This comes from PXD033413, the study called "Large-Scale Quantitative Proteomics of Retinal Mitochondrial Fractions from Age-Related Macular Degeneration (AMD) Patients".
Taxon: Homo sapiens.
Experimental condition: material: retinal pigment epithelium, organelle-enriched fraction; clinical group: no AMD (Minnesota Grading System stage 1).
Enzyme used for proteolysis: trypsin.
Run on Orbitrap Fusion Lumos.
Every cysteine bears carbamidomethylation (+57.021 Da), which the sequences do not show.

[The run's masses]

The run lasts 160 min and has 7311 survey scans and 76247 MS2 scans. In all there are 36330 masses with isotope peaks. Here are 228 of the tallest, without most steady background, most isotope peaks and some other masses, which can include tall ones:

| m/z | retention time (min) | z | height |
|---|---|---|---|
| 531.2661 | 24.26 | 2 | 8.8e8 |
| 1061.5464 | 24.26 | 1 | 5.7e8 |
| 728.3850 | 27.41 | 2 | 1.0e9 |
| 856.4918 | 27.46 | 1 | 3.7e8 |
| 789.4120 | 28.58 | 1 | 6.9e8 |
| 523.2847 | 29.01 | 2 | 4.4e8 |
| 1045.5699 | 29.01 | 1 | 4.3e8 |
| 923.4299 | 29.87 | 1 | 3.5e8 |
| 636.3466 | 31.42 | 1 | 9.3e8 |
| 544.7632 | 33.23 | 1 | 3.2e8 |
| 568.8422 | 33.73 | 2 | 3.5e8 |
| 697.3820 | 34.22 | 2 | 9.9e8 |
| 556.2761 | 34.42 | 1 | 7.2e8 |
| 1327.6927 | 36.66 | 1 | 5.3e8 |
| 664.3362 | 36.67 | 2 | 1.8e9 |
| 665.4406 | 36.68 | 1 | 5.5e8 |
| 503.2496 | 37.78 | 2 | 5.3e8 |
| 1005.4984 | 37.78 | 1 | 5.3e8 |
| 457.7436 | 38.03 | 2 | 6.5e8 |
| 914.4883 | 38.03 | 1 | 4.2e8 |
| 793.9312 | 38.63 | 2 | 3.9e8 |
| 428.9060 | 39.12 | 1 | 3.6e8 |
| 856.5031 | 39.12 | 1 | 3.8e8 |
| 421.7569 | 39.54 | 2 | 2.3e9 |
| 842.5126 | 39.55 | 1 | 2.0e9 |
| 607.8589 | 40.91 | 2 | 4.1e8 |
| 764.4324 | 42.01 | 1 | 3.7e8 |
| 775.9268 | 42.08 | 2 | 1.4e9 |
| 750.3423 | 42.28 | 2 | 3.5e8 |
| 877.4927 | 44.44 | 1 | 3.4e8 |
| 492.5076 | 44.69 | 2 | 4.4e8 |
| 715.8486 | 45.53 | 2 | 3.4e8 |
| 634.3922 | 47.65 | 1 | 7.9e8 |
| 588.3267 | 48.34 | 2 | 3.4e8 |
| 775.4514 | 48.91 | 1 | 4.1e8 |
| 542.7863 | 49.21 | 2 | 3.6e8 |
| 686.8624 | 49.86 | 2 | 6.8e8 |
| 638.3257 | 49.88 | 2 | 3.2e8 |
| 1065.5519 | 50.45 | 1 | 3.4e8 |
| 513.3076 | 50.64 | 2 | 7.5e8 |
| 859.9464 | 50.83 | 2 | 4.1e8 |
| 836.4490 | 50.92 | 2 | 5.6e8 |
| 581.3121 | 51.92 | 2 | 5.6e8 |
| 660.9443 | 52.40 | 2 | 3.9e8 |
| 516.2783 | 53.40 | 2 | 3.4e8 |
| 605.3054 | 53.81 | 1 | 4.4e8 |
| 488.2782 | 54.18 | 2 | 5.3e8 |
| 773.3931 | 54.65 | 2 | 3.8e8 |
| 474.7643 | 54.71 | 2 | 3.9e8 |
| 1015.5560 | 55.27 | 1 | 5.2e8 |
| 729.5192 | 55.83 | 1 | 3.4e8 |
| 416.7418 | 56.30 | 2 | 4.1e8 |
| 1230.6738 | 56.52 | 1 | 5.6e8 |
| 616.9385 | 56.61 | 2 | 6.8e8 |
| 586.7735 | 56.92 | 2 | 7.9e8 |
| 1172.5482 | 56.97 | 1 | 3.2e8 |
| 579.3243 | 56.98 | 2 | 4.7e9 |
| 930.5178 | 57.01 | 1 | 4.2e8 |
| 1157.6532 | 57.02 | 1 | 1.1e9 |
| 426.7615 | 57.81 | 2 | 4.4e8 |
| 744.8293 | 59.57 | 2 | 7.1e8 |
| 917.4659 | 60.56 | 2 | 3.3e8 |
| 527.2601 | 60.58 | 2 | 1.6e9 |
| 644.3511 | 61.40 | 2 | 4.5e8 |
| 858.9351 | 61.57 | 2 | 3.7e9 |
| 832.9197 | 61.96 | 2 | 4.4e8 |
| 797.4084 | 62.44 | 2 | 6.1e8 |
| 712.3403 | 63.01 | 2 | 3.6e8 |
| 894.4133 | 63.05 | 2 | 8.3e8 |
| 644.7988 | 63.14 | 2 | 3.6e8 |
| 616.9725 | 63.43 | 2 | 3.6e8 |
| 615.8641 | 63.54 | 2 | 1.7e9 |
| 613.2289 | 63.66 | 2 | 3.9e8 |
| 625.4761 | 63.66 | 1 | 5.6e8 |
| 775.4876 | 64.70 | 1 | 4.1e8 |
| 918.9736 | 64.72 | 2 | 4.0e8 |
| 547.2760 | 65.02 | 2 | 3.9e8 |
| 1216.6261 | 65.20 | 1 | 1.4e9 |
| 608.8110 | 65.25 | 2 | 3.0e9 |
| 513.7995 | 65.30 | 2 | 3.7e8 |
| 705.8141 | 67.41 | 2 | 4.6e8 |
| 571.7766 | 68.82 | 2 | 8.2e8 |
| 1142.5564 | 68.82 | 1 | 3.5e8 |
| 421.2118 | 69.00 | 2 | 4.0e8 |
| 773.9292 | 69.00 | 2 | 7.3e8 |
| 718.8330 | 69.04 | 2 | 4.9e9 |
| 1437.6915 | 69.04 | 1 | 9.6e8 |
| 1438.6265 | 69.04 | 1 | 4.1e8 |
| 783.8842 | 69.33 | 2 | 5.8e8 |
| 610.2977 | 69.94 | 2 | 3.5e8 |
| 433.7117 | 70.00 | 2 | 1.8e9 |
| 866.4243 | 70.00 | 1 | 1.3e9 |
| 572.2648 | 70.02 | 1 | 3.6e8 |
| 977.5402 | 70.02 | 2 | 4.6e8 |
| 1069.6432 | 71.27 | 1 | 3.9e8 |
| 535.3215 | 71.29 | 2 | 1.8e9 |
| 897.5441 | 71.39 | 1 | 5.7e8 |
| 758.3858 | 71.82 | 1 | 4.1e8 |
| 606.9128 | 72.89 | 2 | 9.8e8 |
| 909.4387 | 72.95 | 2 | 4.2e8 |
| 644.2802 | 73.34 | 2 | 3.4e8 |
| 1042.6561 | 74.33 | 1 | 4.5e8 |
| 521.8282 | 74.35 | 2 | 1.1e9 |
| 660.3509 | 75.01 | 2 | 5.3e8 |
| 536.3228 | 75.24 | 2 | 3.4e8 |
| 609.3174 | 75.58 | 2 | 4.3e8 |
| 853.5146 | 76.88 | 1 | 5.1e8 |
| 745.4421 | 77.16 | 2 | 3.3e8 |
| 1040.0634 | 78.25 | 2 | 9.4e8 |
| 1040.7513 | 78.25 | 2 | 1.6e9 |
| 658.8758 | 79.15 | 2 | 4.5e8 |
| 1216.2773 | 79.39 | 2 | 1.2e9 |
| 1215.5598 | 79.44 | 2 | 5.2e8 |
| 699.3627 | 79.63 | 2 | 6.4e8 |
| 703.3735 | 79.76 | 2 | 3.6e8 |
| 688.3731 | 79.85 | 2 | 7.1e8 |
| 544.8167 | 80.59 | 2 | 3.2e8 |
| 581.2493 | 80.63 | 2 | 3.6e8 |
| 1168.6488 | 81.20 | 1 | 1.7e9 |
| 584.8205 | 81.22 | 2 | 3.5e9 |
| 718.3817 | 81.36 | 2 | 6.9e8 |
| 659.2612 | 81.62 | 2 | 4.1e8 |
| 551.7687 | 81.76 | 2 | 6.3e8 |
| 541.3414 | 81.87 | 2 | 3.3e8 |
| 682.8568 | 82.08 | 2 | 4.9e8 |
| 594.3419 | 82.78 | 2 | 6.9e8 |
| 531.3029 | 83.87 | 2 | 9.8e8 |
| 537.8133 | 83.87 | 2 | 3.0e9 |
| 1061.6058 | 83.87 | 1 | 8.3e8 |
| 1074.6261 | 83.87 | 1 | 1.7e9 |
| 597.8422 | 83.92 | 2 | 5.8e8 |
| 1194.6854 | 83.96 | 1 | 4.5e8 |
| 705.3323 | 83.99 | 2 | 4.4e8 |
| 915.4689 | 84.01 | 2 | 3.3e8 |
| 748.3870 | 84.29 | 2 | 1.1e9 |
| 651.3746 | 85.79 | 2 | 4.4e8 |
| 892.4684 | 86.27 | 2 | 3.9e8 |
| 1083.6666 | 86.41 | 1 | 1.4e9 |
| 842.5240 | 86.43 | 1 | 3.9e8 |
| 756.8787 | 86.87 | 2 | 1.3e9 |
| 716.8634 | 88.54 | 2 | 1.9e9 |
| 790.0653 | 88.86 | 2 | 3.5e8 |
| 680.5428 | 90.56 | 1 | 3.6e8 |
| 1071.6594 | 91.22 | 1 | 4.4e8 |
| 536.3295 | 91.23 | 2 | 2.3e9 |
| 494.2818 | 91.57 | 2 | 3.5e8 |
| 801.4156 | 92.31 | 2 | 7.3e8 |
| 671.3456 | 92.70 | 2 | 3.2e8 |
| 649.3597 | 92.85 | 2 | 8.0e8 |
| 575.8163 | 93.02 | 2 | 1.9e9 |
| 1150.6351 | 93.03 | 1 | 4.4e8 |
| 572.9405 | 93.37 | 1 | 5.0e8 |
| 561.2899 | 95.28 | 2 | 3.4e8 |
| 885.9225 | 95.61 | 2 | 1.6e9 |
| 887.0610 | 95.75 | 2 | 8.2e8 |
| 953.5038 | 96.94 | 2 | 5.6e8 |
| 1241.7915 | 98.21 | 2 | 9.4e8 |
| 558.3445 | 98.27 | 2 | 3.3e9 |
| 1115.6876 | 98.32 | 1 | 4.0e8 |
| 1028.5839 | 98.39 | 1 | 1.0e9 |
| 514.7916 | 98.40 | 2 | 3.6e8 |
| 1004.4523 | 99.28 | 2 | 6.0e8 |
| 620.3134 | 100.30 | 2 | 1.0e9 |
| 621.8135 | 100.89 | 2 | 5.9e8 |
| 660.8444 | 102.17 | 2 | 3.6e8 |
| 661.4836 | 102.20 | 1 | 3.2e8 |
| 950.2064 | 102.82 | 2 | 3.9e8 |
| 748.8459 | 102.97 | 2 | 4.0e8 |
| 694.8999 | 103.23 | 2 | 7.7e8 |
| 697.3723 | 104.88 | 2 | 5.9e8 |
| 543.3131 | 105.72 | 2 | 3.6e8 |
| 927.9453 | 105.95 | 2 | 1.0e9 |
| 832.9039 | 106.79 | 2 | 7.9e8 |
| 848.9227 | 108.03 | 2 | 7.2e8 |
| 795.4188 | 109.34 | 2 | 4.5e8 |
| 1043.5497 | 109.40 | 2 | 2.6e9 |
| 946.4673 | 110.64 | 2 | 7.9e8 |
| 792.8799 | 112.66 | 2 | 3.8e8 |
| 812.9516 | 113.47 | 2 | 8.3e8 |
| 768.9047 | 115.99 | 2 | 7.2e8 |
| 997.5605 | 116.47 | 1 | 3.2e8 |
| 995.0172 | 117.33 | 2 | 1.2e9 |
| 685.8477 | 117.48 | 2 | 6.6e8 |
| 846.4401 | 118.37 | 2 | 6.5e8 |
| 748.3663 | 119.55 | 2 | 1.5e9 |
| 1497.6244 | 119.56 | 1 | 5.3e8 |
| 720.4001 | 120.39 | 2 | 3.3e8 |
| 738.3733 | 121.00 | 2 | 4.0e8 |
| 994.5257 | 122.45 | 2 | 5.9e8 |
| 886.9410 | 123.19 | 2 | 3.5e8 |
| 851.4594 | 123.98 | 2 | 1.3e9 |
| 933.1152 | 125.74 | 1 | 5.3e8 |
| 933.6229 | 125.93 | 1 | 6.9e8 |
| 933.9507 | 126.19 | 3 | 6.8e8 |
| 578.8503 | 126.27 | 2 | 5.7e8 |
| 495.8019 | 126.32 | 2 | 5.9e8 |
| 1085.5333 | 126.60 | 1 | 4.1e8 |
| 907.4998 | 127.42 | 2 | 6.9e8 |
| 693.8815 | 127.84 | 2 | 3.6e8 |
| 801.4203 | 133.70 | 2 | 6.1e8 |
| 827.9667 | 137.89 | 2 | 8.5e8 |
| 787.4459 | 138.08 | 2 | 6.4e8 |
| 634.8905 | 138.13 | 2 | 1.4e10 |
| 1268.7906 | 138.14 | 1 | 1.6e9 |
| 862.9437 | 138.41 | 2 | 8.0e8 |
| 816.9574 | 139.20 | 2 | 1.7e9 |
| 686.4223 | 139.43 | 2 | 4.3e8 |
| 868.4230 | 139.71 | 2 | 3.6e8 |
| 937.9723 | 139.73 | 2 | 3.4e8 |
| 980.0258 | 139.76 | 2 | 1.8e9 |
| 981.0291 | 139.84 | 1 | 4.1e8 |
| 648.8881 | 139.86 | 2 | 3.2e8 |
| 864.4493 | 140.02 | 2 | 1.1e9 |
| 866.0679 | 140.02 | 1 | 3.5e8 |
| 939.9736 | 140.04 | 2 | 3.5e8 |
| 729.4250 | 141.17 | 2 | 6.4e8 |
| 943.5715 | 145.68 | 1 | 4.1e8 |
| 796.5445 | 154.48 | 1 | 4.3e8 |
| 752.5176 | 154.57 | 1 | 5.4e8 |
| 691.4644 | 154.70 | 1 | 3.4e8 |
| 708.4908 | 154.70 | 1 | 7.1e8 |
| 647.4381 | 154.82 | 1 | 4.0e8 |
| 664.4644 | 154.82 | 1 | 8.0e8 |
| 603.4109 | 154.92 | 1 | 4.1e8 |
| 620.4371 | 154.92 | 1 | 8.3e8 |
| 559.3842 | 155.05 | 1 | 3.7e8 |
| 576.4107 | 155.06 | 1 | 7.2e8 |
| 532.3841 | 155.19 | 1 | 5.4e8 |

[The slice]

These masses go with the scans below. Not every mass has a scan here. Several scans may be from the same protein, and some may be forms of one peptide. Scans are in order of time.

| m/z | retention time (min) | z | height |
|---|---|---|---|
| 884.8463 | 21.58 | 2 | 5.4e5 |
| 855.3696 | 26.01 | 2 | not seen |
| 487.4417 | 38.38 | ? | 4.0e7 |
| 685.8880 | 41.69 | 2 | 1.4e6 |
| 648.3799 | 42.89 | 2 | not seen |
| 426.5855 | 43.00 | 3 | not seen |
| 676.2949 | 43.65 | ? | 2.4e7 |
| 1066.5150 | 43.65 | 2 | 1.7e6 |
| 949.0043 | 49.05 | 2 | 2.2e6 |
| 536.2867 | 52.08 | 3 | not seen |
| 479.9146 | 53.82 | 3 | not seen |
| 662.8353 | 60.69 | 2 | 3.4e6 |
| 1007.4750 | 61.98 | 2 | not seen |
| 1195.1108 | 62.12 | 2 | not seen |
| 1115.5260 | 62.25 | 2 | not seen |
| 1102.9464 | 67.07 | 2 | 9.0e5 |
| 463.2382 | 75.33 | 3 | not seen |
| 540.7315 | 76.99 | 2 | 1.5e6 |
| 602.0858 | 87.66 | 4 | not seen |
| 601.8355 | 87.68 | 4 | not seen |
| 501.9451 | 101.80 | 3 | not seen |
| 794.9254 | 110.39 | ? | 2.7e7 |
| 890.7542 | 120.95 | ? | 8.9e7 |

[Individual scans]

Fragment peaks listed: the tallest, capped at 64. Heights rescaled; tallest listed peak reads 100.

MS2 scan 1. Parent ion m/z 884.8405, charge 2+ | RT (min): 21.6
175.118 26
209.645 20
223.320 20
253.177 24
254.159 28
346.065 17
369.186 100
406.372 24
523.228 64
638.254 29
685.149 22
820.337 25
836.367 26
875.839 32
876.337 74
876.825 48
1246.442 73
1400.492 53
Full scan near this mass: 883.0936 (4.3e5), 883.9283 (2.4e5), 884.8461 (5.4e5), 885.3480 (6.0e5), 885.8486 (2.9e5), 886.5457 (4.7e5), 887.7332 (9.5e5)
Rank 1: RPDGCGVCGGDDSTCR
Assignment confidence: probable
Other possibilities: none
Protein: ADAMTS-like protein 4 (ADAMTSL4, Q6UY14)
Fragment ions: y1 = 175.12, y4 = 523.23, y5 = 638.25, y13 = 1400.49, b2 = 254.16, b3 = 369.19, b12 = 1246.44, precursor-H2O^2+ = 875.84

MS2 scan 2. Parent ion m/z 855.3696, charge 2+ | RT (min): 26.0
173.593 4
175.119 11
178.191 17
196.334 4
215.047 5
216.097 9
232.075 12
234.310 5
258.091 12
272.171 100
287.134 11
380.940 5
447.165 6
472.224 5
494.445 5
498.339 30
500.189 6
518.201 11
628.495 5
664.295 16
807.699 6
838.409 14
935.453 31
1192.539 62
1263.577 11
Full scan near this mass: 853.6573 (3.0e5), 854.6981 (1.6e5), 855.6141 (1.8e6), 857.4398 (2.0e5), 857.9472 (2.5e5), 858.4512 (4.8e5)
Rank 1: ACSQAPCPPEQPDPR
Assignment confidence: secure
Other possibilities: none
Protein: ADAMTS-like protein 4 (ADAMTSL4, Q6UY14)
Fragment ions: y1 = 175.12, y2 = 272.17, y7 = 838.41, y8 = 935.45, y10 = 1192.54, y11 = 1263.58, b2 = 232.08, b4 = 447.17, b5 = 518.20, b5-H2O = 500.19, internal SQ = 216.10, internal PC = 258.09, internal SQA = 287.13, internal PPEQPD = 664.30

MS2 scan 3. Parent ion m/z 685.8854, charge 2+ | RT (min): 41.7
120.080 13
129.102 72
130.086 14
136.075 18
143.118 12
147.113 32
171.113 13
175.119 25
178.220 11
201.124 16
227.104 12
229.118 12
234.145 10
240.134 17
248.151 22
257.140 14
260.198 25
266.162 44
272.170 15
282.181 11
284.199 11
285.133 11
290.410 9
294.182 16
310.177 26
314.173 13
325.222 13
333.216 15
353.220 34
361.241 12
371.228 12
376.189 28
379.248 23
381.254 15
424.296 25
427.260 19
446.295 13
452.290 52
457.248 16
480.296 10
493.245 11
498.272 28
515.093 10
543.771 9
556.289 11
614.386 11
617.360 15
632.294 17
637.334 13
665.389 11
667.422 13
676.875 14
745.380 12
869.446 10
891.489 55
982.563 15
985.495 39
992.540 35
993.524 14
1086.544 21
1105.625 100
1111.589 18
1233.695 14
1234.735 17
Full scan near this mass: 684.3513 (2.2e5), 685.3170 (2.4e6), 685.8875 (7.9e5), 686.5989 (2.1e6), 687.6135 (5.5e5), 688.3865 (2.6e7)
Rank 1: HKLTPEYLELK
Assignment confidence: secure
Other possibilities: none
Protein: Erlin-1 (ERLIN1, O75477)
Fragment ions: y1 = 147.11, y2 = 260.20, y5 = 665.39, y7 = 891.49, y8 = 992.54, y9 = 1105.63, y10 = 1233.70, y10^2+ = 617.36, b2 = 266.16, b3 = 379.25, b4 = 480.30, b7 = 869.45, b9 = 1111.59, b9^2+ = 556.29, y1-H2O = 129.10, y1-NH3 = 130.09, y3-H2O = 371.23, b2-H2O = 248.15, b3-H2O = 361.24, precursor-H2O^2+ = 676.88, internal PEYLE = 632.29, internal PEYLEL = 745.38, Imm-Y = 136.08

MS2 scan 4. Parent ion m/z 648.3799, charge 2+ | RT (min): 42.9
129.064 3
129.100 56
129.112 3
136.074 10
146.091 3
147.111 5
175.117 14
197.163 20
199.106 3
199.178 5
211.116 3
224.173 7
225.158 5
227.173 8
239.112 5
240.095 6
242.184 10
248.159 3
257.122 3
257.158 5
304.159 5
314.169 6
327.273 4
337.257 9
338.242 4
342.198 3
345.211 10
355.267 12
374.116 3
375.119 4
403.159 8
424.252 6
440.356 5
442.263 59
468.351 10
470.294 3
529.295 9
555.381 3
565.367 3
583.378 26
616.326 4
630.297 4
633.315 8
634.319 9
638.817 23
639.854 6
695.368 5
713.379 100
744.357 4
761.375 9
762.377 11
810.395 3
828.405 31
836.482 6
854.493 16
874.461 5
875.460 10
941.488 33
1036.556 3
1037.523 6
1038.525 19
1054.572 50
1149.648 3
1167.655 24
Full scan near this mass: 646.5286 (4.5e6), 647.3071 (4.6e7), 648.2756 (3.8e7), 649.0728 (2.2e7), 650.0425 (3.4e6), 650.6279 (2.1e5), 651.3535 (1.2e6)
Rank 1: KLLLDPSSPPTK
Assignment confidence: secure
Other possibilities: none
Protein: Ragulator complex protein LAMTOR1 (LAMTOR1, Q6IAA8)
Fragment ions: y1 = 147.11, y2 = 248.16, y3 = 345.21, y4 = 442.26, y5 = 529.30, y6 = 616.33, y7 = 713.38, y8 = 828.41, y9 = 941.49, y10 = 1054.57, y11 = 1167.66, b2 = 242.18, b3 = 355.27, b4 = 468.35, b5 = 583.38, b8 = 854.49, b11 = 1149.65, y1-H2O = 129.10, y4-H2O = 424.25, y7-H2O = 695.37, y8-H2O = 810.40, y10-H2O = 1036.56, b2-H2O = 224.17, b2-NH3 = 225.16, b3-H2O = 337.26, b3-NH3 = 338.24, b5-H2O = 565.37, b8-H2O = 836.48, a3 = 327.27, a4 = 440.36, a5 = 555.38, internal PT = 199.11, internal LL-CO = 199.18, internal LL = 227.17, internal LLD = 342.20

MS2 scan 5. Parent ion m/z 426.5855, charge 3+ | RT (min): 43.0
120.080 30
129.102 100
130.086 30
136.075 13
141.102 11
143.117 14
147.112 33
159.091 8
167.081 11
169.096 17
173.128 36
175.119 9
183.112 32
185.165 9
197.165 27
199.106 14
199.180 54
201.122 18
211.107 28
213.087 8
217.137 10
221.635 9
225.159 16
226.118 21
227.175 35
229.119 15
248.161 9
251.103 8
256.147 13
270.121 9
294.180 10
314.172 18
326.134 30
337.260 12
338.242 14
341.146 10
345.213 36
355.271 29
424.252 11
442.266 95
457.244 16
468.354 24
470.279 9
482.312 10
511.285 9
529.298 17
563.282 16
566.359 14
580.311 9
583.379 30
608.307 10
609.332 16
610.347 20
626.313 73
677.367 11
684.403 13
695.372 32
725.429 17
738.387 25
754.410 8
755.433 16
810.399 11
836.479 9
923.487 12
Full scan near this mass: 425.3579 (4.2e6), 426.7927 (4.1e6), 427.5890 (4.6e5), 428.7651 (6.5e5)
Against scan 4, the neutral mass is about 18.01 Da lighter. The peaks in common include scan 4's b3, b4, b5, y1, y2, y3, y4 and y5. Moved by the same mass: scan 4's y7 to 695.37, y8 to 810.40, y9 to 923.49.
Rank 1: KLLLDPS(-h2o)SPPTK
Assignment confidence: favoured
Other possibilities: KLLLDPSS(-h2o)PPTK - outside chance
Protein: Ragulator complex protein LAMTOR1 (LAMTOR1, Q6IAA8)
Fragment ions, taking the likeliest candidate: y1 = 147.11, y2 = 248.16, y3 = 345.21, y4 = 442.27, y4^2+ = 221.64, y5 = 529.30, y7 = 695.37, y8 = 810.40, y9 = 923.49, b3 = 355.27, b4 = 468.35, b5 = 583.38, y1-H2O = 129.10, y1-NH3 = 130.09, y4-H2O = 424.25, y5-H2O = 511.29, y5-H2O^2+ = 256.15, y6-H2O = 580.31, y7-H2O = 677.37, b2-NH3 = 225.16, b3-H2O = 337.26, b3-NH3 = 338.24, b5-NH3 = 566.36

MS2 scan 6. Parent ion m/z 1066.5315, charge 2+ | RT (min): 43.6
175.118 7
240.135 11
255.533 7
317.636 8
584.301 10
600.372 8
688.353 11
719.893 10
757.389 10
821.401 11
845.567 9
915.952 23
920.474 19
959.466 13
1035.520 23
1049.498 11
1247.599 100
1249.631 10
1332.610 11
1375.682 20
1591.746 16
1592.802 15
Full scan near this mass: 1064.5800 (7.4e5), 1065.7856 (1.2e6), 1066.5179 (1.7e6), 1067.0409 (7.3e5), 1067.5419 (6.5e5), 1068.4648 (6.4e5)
Rank 1: LTSPAASEKPDLAGYEAQGAR
Assignment confidence: probable
Other possibilities: none
Protein: G-protein-signaling modulator 1 (GPSM1, Q86YR5)
Fragment ions: y1 = 175.12, y10 = 1035.52, y12 = 1247.60, y13 = 1375.68, y13^2+ = 688.35, y18^2+ = 915.95, y19^2+ = 959.47, internal PAA = 240.14, internal PAASEK = 584.30

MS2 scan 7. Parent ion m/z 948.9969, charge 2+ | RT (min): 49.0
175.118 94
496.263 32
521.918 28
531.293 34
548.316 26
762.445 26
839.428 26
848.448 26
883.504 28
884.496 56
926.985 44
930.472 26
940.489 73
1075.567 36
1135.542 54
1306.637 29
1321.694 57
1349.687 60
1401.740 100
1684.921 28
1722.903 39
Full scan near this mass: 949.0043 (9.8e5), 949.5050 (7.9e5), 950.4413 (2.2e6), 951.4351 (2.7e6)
Rank 1: GQGPRPQTSPETLPLYR
Assignment confidence: probable
Other possibilities: none
Protein: ADAMTS-like protein 4 (ADAMTSL4, Q6UY14)
Fragment ions: y1 = 175.12, y4 = 548.32, y6 = 762.45, y9 = 1075.57, y12 = 1401.74, b5 = 496.26, b11 = 1135.54, b13 = 1349.69, b16 = 1722.90, y4-NH3 = 531.29, precursor-NH3^2+ = 940.49

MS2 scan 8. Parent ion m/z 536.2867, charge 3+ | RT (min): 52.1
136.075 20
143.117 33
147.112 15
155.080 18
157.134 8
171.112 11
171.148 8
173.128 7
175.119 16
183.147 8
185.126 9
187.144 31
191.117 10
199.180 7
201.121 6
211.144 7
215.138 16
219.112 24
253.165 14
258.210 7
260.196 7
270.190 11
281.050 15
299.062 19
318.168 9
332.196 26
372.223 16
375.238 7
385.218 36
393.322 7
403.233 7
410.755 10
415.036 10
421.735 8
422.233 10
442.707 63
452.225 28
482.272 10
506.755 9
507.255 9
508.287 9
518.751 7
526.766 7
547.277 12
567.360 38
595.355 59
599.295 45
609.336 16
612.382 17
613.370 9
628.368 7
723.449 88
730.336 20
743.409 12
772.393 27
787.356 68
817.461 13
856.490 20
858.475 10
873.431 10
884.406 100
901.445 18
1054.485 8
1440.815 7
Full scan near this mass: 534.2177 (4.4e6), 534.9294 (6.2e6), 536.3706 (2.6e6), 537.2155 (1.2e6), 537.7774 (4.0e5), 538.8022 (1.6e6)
Rank 1: LRDPIKPGMFGYGR
Assignment confidence: secure
Other possibilities: none
Protein: ADAMTS-like protein 4 (ADAMTSL4, Q6UY14)
Fragment ions: y1 = 175.12, y4 = 452.23, y5 = 599.30, y6 = 730.34, y7 = 787.36, y8 = 884.41, y8^2+ = 442.71, y9^2+ = 506.76, b2 = 270.19, b3 = 385.22, b4 = 482.27, b5 = 595.36, b6 = 723.45, b7^2+ = 410.76, b2-NH3 = 253.17, a5 = 567.36, internal PG = 155.08, internal PI-CO = 183.15, internal PI = 211.14, Imm-Y = 136.08, y9^2+ M+1 = 507.26

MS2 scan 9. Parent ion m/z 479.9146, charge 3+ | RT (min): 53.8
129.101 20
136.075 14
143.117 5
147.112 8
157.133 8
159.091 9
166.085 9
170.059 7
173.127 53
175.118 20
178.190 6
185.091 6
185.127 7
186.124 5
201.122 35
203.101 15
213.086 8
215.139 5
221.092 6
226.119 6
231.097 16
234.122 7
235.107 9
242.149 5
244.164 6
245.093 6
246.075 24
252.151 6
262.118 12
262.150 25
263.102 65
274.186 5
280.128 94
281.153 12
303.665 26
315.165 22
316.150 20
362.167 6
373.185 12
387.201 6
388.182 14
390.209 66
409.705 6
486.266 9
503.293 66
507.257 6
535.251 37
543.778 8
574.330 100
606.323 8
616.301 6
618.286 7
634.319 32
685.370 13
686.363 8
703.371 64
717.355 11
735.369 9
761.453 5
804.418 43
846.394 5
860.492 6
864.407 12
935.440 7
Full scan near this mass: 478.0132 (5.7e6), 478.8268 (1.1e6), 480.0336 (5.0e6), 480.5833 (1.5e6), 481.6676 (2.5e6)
Rank 1: SGKDFVTEALQSR
Assignment confidence: secure
Other possibilities: none
Protein: Phosphomevalonate kinase (PMVK, Q15126)
Fragment ions: y1 = 175.12, y2 = 262.15, y3 = 390.21, y4 = 503.29, y4^2+ = 252.15, y5 = 574.33, y6 = 703.37, y7 = 804.42, b4 = 388.18, b5 = 535.25, b6 = 634.32, b7 = 735.37, b8 = 864.41, b9 = 935.44, y3-NH3 = 373.19, y4-NH3 = 486.27, b6-H2O = 616.30, b7-H2O = 717.36, b8-H2O = 846.39, a5 = 507.26, a6 = 606.32, internal AL-CO = 157.13, internal VT-CO = 173.13, internal AL = 185.13, internal GK = 186.12, internal VT = 201.12, internal TE-CO = 203.10, internal TE-H2O = 213.09, internal TE = 231.10, internal DF-CO = 235.11, internal LQ = 242.15, internal DF = 263.10

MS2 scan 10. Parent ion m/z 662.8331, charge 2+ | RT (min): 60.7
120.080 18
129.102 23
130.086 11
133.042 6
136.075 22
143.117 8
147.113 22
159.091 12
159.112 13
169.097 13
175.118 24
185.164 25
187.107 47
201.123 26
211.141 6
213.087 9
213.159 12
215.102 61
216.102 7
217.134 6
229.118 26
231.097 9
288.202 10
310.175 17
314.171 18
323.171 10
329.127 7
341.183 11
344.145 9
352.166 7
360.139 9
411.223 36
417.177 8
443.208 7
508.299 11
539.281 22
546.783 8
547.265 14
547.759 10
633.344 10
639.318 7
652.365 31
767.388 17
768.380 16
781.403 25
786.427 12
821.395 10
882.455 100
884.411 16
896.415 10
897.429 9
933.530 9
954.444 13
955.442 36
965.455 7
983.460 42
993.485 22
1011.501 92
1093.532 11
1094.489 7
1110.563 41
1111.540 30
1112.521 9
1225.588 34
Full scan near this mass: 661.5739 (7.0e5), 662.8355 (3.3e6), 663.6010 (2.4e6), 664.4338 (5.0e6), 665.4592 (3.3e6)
Rank 1: VDVETELQTYK
Assignment confidence: secure
Other possibilities: none
Protein: RUN and FYVE domain-containing protein 2 (RUFY2, Q8WXA3)
Fragment ions: y1 = 147.11, y2 = 310.18, y3 = 411.22, y4 = 539.28, y5 = 652.37, y6 = 781.40, y7 = 882.46, y8 = 1011.50, y9 = 1110.56, y10 = 1225.59, b2 = 215.10, b3 = 314.17, b4 = 443.21, y1-H2O = 129.10, y1-NH3 = 130.09, y8-H2O = 993.49, y9-NH3 = 1093.53, y9-H2O^2+ = 546.78, b7-H2O = 768.38, a2 = 187.11, internal VE-CO = 201.12, internal ET-H2O = 213.09, internal VE = 229.12, internal ET = 231.10, internal DVE = 344.15, internal ETE = 360.14, Imm-Y = 136.08

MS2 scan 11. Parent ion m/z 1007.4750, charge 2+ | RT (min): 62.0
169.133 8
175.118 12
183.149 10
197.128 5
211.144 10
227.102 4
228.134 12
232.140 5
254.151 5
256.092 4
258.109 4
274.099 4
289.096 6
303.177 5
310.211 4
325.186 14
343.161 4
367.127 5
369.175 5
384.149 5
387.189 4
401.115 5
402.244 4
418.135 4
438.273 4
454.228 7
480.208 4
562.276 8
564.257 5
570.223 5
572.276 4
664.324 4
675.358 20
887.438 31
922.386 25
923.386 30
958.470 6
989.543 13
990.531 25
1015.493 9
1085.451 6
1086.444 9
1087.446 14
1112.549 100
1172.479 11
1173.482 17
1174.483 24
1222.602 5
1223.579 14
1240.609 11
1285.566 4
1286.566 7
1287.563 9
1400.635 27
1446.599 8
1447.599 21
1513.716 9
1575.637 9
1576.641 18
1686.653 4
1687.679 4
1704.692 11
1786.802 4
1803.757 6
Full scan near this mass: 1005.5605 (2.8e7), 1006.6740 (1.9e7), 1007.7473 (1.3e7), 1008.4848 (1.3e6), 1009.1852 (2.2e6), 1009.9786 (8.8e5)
Rank 1: VQDGTLCQPGAPDICVAGR
Assignment confidence: secure
Other possibilities: none
Protein: ADAMTS-like protein 4 (ADAMTSL4, Q6UY14)
Fragment ions: y1 = 175.12, y2 = 232.14, y3 = 303.18, y4 = 402.24, y5 = 562.28, y6 = 675.36, y8 = 887.44, y9 = 958.47, y10 = 1015.49, y11 = 1112.55, y12 = 1240.61, y13 = 1400.64, y14 = 1513.72, y17 = 1786.80, b2 = 228.13, b3 = 343.16, y12-H2O = 1222.60, y12-NH3 = 1223.58, internal CQ = 289.10, internal DGTL = 387.19
Likely also present: LPVQECLSYPTCTQCR/2 at m/z 1006.45, with b2 = 211.14, b3 = 310.21, b4 = 438.27, y4 = 564.26, y7 = 922.39, y8 = 1085.45, y9 = 1172.48, y10 = 1285.57

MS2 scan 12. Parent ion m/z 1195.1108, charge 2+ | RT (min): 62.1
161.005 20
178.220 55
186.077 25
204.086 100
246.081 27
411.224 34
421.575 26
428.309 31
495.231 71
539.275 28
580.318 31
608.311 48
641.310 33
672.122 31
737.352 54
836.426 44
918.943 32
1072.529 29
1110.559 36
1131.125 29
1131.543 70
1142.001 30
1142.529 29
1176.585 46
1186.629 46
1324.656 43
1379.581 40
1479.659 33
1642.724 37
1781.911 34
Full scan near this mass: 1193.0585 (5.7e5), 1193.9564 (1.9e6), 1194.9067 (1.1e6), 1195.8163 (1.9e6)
Against scan 10, this peptide measures about 1064.56 Da heavier. The peaks in common include scan 10's y3, y4 and y9.
Rank 1: TQQHLEVTKVDVETELQTYK
Assignment confidence: probable
Other possibilities: none
Protein: RUN and FYVE domain-containing protein 2 (RUFY2, Q8WXA3)
Fragment ions: y3 = 411.22, y4 = 539.28, y9 = 1110.56, y11 = 1324.66, y15 = 1781.91, b4 = 495.23, b5 = 608.31, b6 = 737.35, b7 = 836.43, a5 = 580.32

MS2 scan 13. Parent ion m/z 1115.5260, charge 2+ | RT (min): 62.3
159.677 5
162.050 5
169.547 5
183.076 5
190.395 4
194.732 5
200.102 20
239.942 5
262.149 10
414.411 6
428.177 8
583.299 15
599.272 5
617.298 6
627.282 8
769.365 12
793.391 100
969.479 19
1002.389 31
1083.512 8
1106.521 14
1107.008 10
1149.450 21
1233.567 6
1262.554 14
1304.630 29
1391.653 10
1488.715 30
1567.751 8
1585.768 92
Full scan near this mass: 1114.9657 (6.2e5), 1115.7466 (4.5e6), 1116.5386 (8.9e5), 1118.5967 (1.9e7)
Rank 1: AQASGTEPPSPTHSLGEGGFFR
Assignment confidence: probable
Other possibilities: none
Protein: ADAMTS-like protein 4 (ADAMTSL4, Q6UY14)
Fragment ions: y5 = 583.30, y7 = 769.37, y9 = 969.48, y10 = 1106.52, y12 = 1304.63, y13 = 1391.65, y14 = 1488.72, y15 = 1585.77, y15^2+ = 793.39, b2 = 200.10, y15-H2O = 1567.75, b2-NH3 = 183.08, b7-H2O = 627.28, precursor-NH3^2+ = 1107.01, internal PPSPTH = 617.30

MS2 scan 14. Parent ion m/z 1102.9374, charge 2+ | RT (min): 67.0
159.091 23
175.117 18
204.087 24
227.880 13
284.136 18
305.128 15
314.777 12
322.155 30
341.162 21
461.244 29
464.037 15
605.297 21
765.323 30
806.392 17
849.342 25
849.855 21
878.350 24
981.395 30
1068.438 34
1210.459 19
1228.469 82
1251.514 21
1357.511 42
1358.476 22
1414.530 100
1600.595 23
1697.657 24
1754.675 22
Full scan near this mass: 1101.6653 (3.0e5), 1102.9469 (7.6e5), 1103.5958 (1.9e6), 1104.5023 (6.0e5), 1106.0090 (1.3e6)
Rank 1: WYTGPWGECSSECGSGTQR
Assignment confidence: secure
Other possibilities: none
Protein: ADAMTS-like protein 4 (ADAMTSL4, Q6UY14)
Fragment ions: y1 = 175.12, y4 = 461.24, y6 = 605.30, y7 = 765.32, y9 = 981.40, y10 = 1068.44, y11 = 1228.47, y12 = 1357.51, y13 = 1414.53, y15 = 1697.66, y15^2+ = 849.34, y16 = 1754.68, b13 = 1600.60, y11-H2O = 1210.46, a2 = 322.16, internal PW = 284.14, internal GPW = 341.16, Imm-W = 159.09

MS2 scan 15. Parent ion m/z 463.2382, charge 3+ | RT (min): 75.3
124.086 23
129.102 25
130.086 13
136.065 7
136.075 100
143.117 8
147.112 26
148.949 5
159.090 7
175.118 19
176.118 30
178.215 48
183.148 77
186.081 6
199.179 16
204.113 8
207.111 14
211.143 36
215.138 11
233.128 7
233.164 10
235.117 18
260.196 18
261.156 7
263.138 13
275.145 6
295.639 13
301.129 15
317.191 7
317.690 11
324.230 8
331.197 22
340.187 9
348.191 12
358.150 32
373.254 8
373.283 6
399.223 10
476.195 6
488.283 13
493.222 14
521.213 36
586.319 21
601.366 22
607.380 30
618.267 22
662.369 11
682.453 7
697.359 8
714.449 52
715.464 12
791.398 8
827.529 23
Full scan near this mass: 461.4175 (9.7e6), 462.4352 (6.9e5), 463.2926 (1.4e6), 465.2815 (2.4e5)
Rank 1: YHGYPYSFLIK
Assignment confidence: secure
Other possibilities: none
Protein: Isoform 2 of Dolichyl-diphosphooligosaccharide--protein glycosyltransferase subunit TUSC3 (TUSC3, Q13454-2)
Fragment ions: y1 = 147.11, y2 = 260.20, y3 = 373.28, y5 = 607.38, b2 = 301.13, b3 = 358.15, b4 = 521.21, b5 = 618.27, y1-H2O = 129.10, y1-NH3 = 130.09, a4 = 493.22, internal SFL = 348.19, Imm-Y = 136.08

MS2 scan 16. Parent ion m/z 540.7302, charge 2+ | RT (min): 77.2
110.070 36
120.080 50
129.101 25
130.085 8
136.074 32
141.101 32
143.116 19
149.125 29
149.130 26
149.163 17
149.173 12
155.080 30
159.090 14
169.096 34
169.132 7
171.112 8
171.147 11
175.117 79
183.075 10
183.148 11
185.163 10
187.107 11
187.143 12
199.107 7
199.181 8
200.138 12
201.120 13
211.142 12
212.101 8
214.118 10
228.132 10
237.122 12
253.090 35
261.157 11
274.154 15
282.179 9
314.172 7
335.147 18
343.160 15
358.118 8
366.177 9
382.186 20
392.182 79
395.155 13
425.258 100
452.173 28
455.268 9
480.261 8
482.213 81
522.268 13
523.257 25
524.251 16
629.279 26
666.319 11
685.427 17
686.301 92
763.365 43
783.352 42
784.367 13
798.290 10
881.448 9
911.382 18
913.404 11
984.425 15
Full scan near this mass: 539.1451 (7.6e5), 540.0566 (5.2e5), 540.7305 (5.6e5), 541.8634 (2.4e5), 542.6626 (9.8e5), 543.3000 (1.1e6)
Rank 1: (pyro)-QADPGFFCR
Assignment confidence: secure
Other possibilities: none
Protein: Phosphomevalonate kinase (PMVK, Q15126)
Fragment ions: y1 = 175.12, y2 = 335.15, y3 = 482.21, y4 = 629.28, y5 = 686.30, y6 = 783.35, y6^2+ = 392.18, b2 = 183.08, b4 = 395.16, b5 = 452.17, a2 = 155.08, Imm-F = 120.08

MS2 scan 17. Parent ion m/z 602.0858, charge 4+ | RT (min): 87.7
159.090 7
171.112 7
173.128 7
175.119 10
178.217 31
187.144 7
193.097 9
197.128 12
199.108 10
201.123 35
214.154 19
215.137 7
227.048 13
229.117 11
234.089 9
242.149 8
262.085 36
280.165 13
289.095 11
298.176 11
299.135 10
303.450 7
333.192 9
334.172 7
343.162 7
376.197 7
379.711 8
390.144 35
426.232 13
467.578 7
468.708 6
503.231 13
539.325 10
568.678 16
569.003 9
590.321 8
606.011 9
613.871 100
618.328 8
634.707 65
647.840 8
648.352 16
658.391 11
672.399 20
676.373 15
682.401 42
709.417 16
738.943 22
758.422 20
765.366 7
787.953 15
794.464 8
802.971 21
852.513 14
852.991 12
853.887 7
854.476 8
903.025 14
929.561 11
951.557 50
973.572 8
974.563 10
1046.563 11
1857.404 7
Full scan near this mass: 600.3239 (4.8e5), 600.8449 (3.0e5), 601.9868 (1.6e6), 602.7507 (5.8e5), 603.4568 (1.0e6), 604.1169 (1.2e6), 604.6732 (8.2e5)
Rank 1: TCQLPTVQLHPSLPLPPRPPR with an M+1 precursor
Assignment confidence: secure
Other possibilities: none
Protein: ADAMTS-like protein 4 (ADAMTSL4, Q6UY14)
Fragment ions: y1 = 175.12, y8 = 929.56, y11^2+ = 613.87, y12^2+ = 682.40, y13^2+ = 738.94, y14^2+ = 802.97, y15^2+ = 852.51, y15^3+ = 568.68, y16^2+ = 903.03, y17^2+ = 951.56, y17^3+ = 634.71, y18^3+ = 672.40, b2 = 262.09, b3 = 390.14, b4 = 503.23, y14-NH3^2+ = 794.46, a2 = 234.09, internal PT-CO = 171.11, internal TV-CO = 173.13, internal PT = 199.11, internal TV = 201.12, internal QL-CO = 214.15, internal QL = 242.15, internal PTV-H2O = 280.17, internal CQ = 289.10, internal PTV = 298.18, internal PTVQ = 426.23, internal PTVQLH = 676.37

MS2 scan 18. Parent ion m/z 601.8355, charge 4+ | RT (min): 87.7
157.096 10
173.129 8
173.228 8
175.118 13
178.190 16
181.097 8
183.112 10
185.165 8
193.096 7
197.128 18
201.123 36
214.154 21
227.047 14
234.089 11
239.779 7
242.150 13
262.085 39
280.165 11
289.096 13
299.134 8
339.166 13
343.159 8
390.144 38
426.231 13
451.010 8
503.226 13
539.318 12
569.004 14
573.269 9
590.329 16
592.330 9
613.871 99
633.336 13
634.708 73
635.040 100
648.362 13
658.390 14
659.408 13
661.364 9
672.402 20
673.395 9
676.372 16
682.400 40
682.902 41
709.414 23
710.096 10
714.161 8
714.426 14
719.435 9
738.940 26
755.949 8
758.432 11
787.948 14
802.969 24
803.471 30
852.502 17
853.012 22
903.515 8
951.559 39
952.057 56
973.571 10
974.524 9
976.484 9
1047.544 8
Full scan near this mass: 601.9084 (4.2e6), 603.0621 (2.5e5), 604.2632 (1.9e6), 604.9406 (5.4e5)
Rank 1: TCQLPTVQLHPSLPLPPRPPR
Assignment confidence: secure
Other possibilities: none
Protein: ADAMTS-like protein 4 (ADAMTSL4, Q6UY14)
Fragment ions: y1 = 175.12, y6 = 719.44, y11^2+ = 613.87, y12^2+ = 682.40, y13^2+ = 738.94, y14^2+ = 802.97, y15^2+ = 852.50, y17^2+ = 951.56, y17^3+ = 634.71, y18^3+ = 672.40, b2 = 262.09, b3 = 390.14, b4 = 503.23, y12-H2O^2+ = 673.40, a2 = 234.09, internal PTVQ = 426.23, internal PTVQL = 539.32, internal PTVQLH = 676.37, y17^3+ M+1 = 635.04, y12^2+ M+1 = 682.90, y14^2+ M+1 = 803.47, y17^2+ M+1 = 952.06

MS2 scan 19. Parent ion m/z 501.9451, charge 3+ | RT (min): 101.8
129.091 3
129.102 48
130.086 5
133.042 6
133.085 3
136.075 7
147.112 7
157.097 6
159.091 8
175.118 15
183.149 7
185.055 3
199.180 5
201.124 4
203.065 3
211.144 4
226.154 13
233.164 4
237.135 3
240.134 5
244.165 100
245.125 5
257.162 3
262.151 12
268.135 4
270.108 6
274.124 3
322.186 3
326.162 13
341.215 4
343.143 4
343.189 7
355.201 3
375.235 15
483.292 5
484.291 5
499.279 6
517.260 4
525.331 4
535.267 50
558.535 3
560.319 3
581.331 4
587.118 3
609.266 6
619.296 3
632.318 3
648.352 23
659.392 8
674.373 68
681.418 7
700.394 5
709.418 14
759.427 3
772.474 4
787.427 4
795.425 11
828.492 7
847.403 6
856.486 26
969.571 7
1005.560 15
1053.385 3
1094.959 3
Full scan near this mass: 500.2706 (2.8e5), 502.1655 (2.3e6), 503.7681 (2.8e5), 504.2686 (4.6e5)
Rank 1: GVWRPIFLCISR
Assignment confidence: secure
Other possibilities: none
Protein: ADAMTS-like protein 4 (ADAMTSL4, Q6UY14)
Fragment ions: y1 = 175.12, y2 = 262.15, y3 = 375.24, y4 = 535.27, y4^2+ = 268.14, y5 = 648.35, y6 = 795.43, y8 = 1005.56, y9^2+ = 581.33, y10^2+ = 674.37, b2 = 157.10, b4 = 499.28, b6 = 709.42, b7 = 856.49, b8 = 969.57, y2-NH3 = 245.13, y4-H2O = 517.26, a2 = 129.10, a6 = 681.42, a7 = 828.49, internal PI-CO = 183.15, internal IS = 201.12, internal PI = 211.14, internal LC = 274.12, internal WR = 343.19, Imm-C(cam) = 133.04, Imm-W = 159.09

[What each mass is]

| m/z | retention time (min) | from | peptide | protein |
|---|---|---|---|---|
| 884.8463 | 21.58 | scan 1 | RPDGCGVCGGDDSTCR | ADAMTSL4 |
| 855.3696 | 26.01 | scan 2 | ACSQAPCPPEQPDPR | ADAMTSL4 |
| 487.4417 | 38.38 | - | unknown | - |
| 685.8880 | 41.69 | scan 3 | HKLTPEYLELK | ERLIN1 |
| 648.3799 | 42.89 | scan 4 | KLLLDPSSPPTK | LAMTOR1 |
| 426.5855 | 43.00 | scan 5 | KLLLDPS(-h2o)SPPTK (site uncertain) | LAMTOR1 |
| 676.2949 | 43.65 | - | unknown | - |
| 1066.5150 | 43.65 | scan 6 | LTSPAASEKPDLAGYEAQGAR | GPSM1 |
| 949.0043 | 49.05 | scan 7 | GQGPRPQTSPETLPLYR | ADAMTSL4 |
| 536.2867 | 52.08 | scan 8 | LRDPIKPGMFGYGR | ADAMTSL4 |
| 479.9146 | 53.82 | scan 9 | SGKDFVTEALQSR | PMVK |
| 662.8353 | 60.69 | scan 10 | VDVETELQTYK | RUFY2 |
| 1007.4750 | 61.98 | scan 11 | VQDGTLCQPGAPDICVAGR | ADAMTSL4 |
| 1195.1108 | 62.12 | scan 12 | TQQHLEVTKVDVETELQTYK | RUFY2 |
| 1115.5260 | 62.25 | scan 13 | AQASGTEPPSPTHSLGEGGFFR | ADAMTSL4 |
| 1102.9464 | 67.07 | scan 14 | WYTGPWGECSSECGSGTQR | ADAMTSL4 |
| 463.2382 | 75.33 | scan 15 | YHGYPYSFLIK | TUSC3 |
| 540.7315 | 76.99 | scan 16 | (pyro)-QADPGFFCR | PMVK |
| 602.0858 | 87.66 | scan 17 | TCQLPTVQLHPSLPLPPRPPR with an M+1 precursor | ADAMTSL4 |
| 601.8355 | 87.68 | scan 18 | TCQLPTVQLHPSLPLPPRPPR | ADAMTSL4 |
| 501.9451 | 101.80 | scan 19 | GVWRPIFLCISR | ADAMTSL4 |
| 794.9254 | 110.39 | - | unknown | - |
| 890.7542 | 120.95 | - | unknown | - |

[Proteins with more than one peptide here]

- Scans 1, 2, 7, 8, 11, 13, 14, 17, 18 and 19: 9 peptides of ADAMTS-like protein 4 (ADAMTSL4, Q6UY14). These scans cover residues 70-90, 99-115, 148-161, 255-276, 373-387, 437-455, 470-485, 683-694 and 914-932 of its 1074 residues.
- Scans 9 and 16: 2 peptides of Phosphomevalonate kinase (PMVK, Q15126). These scans cover residues 20-32 and 85-93 of its 192 residues.
- Scans 10 and 12: 2 peptides of RUN and FYVE domain-containing protein 2 (RUFY2, Q8WXA3). These scans cover residues 269-288 of its 606 residues.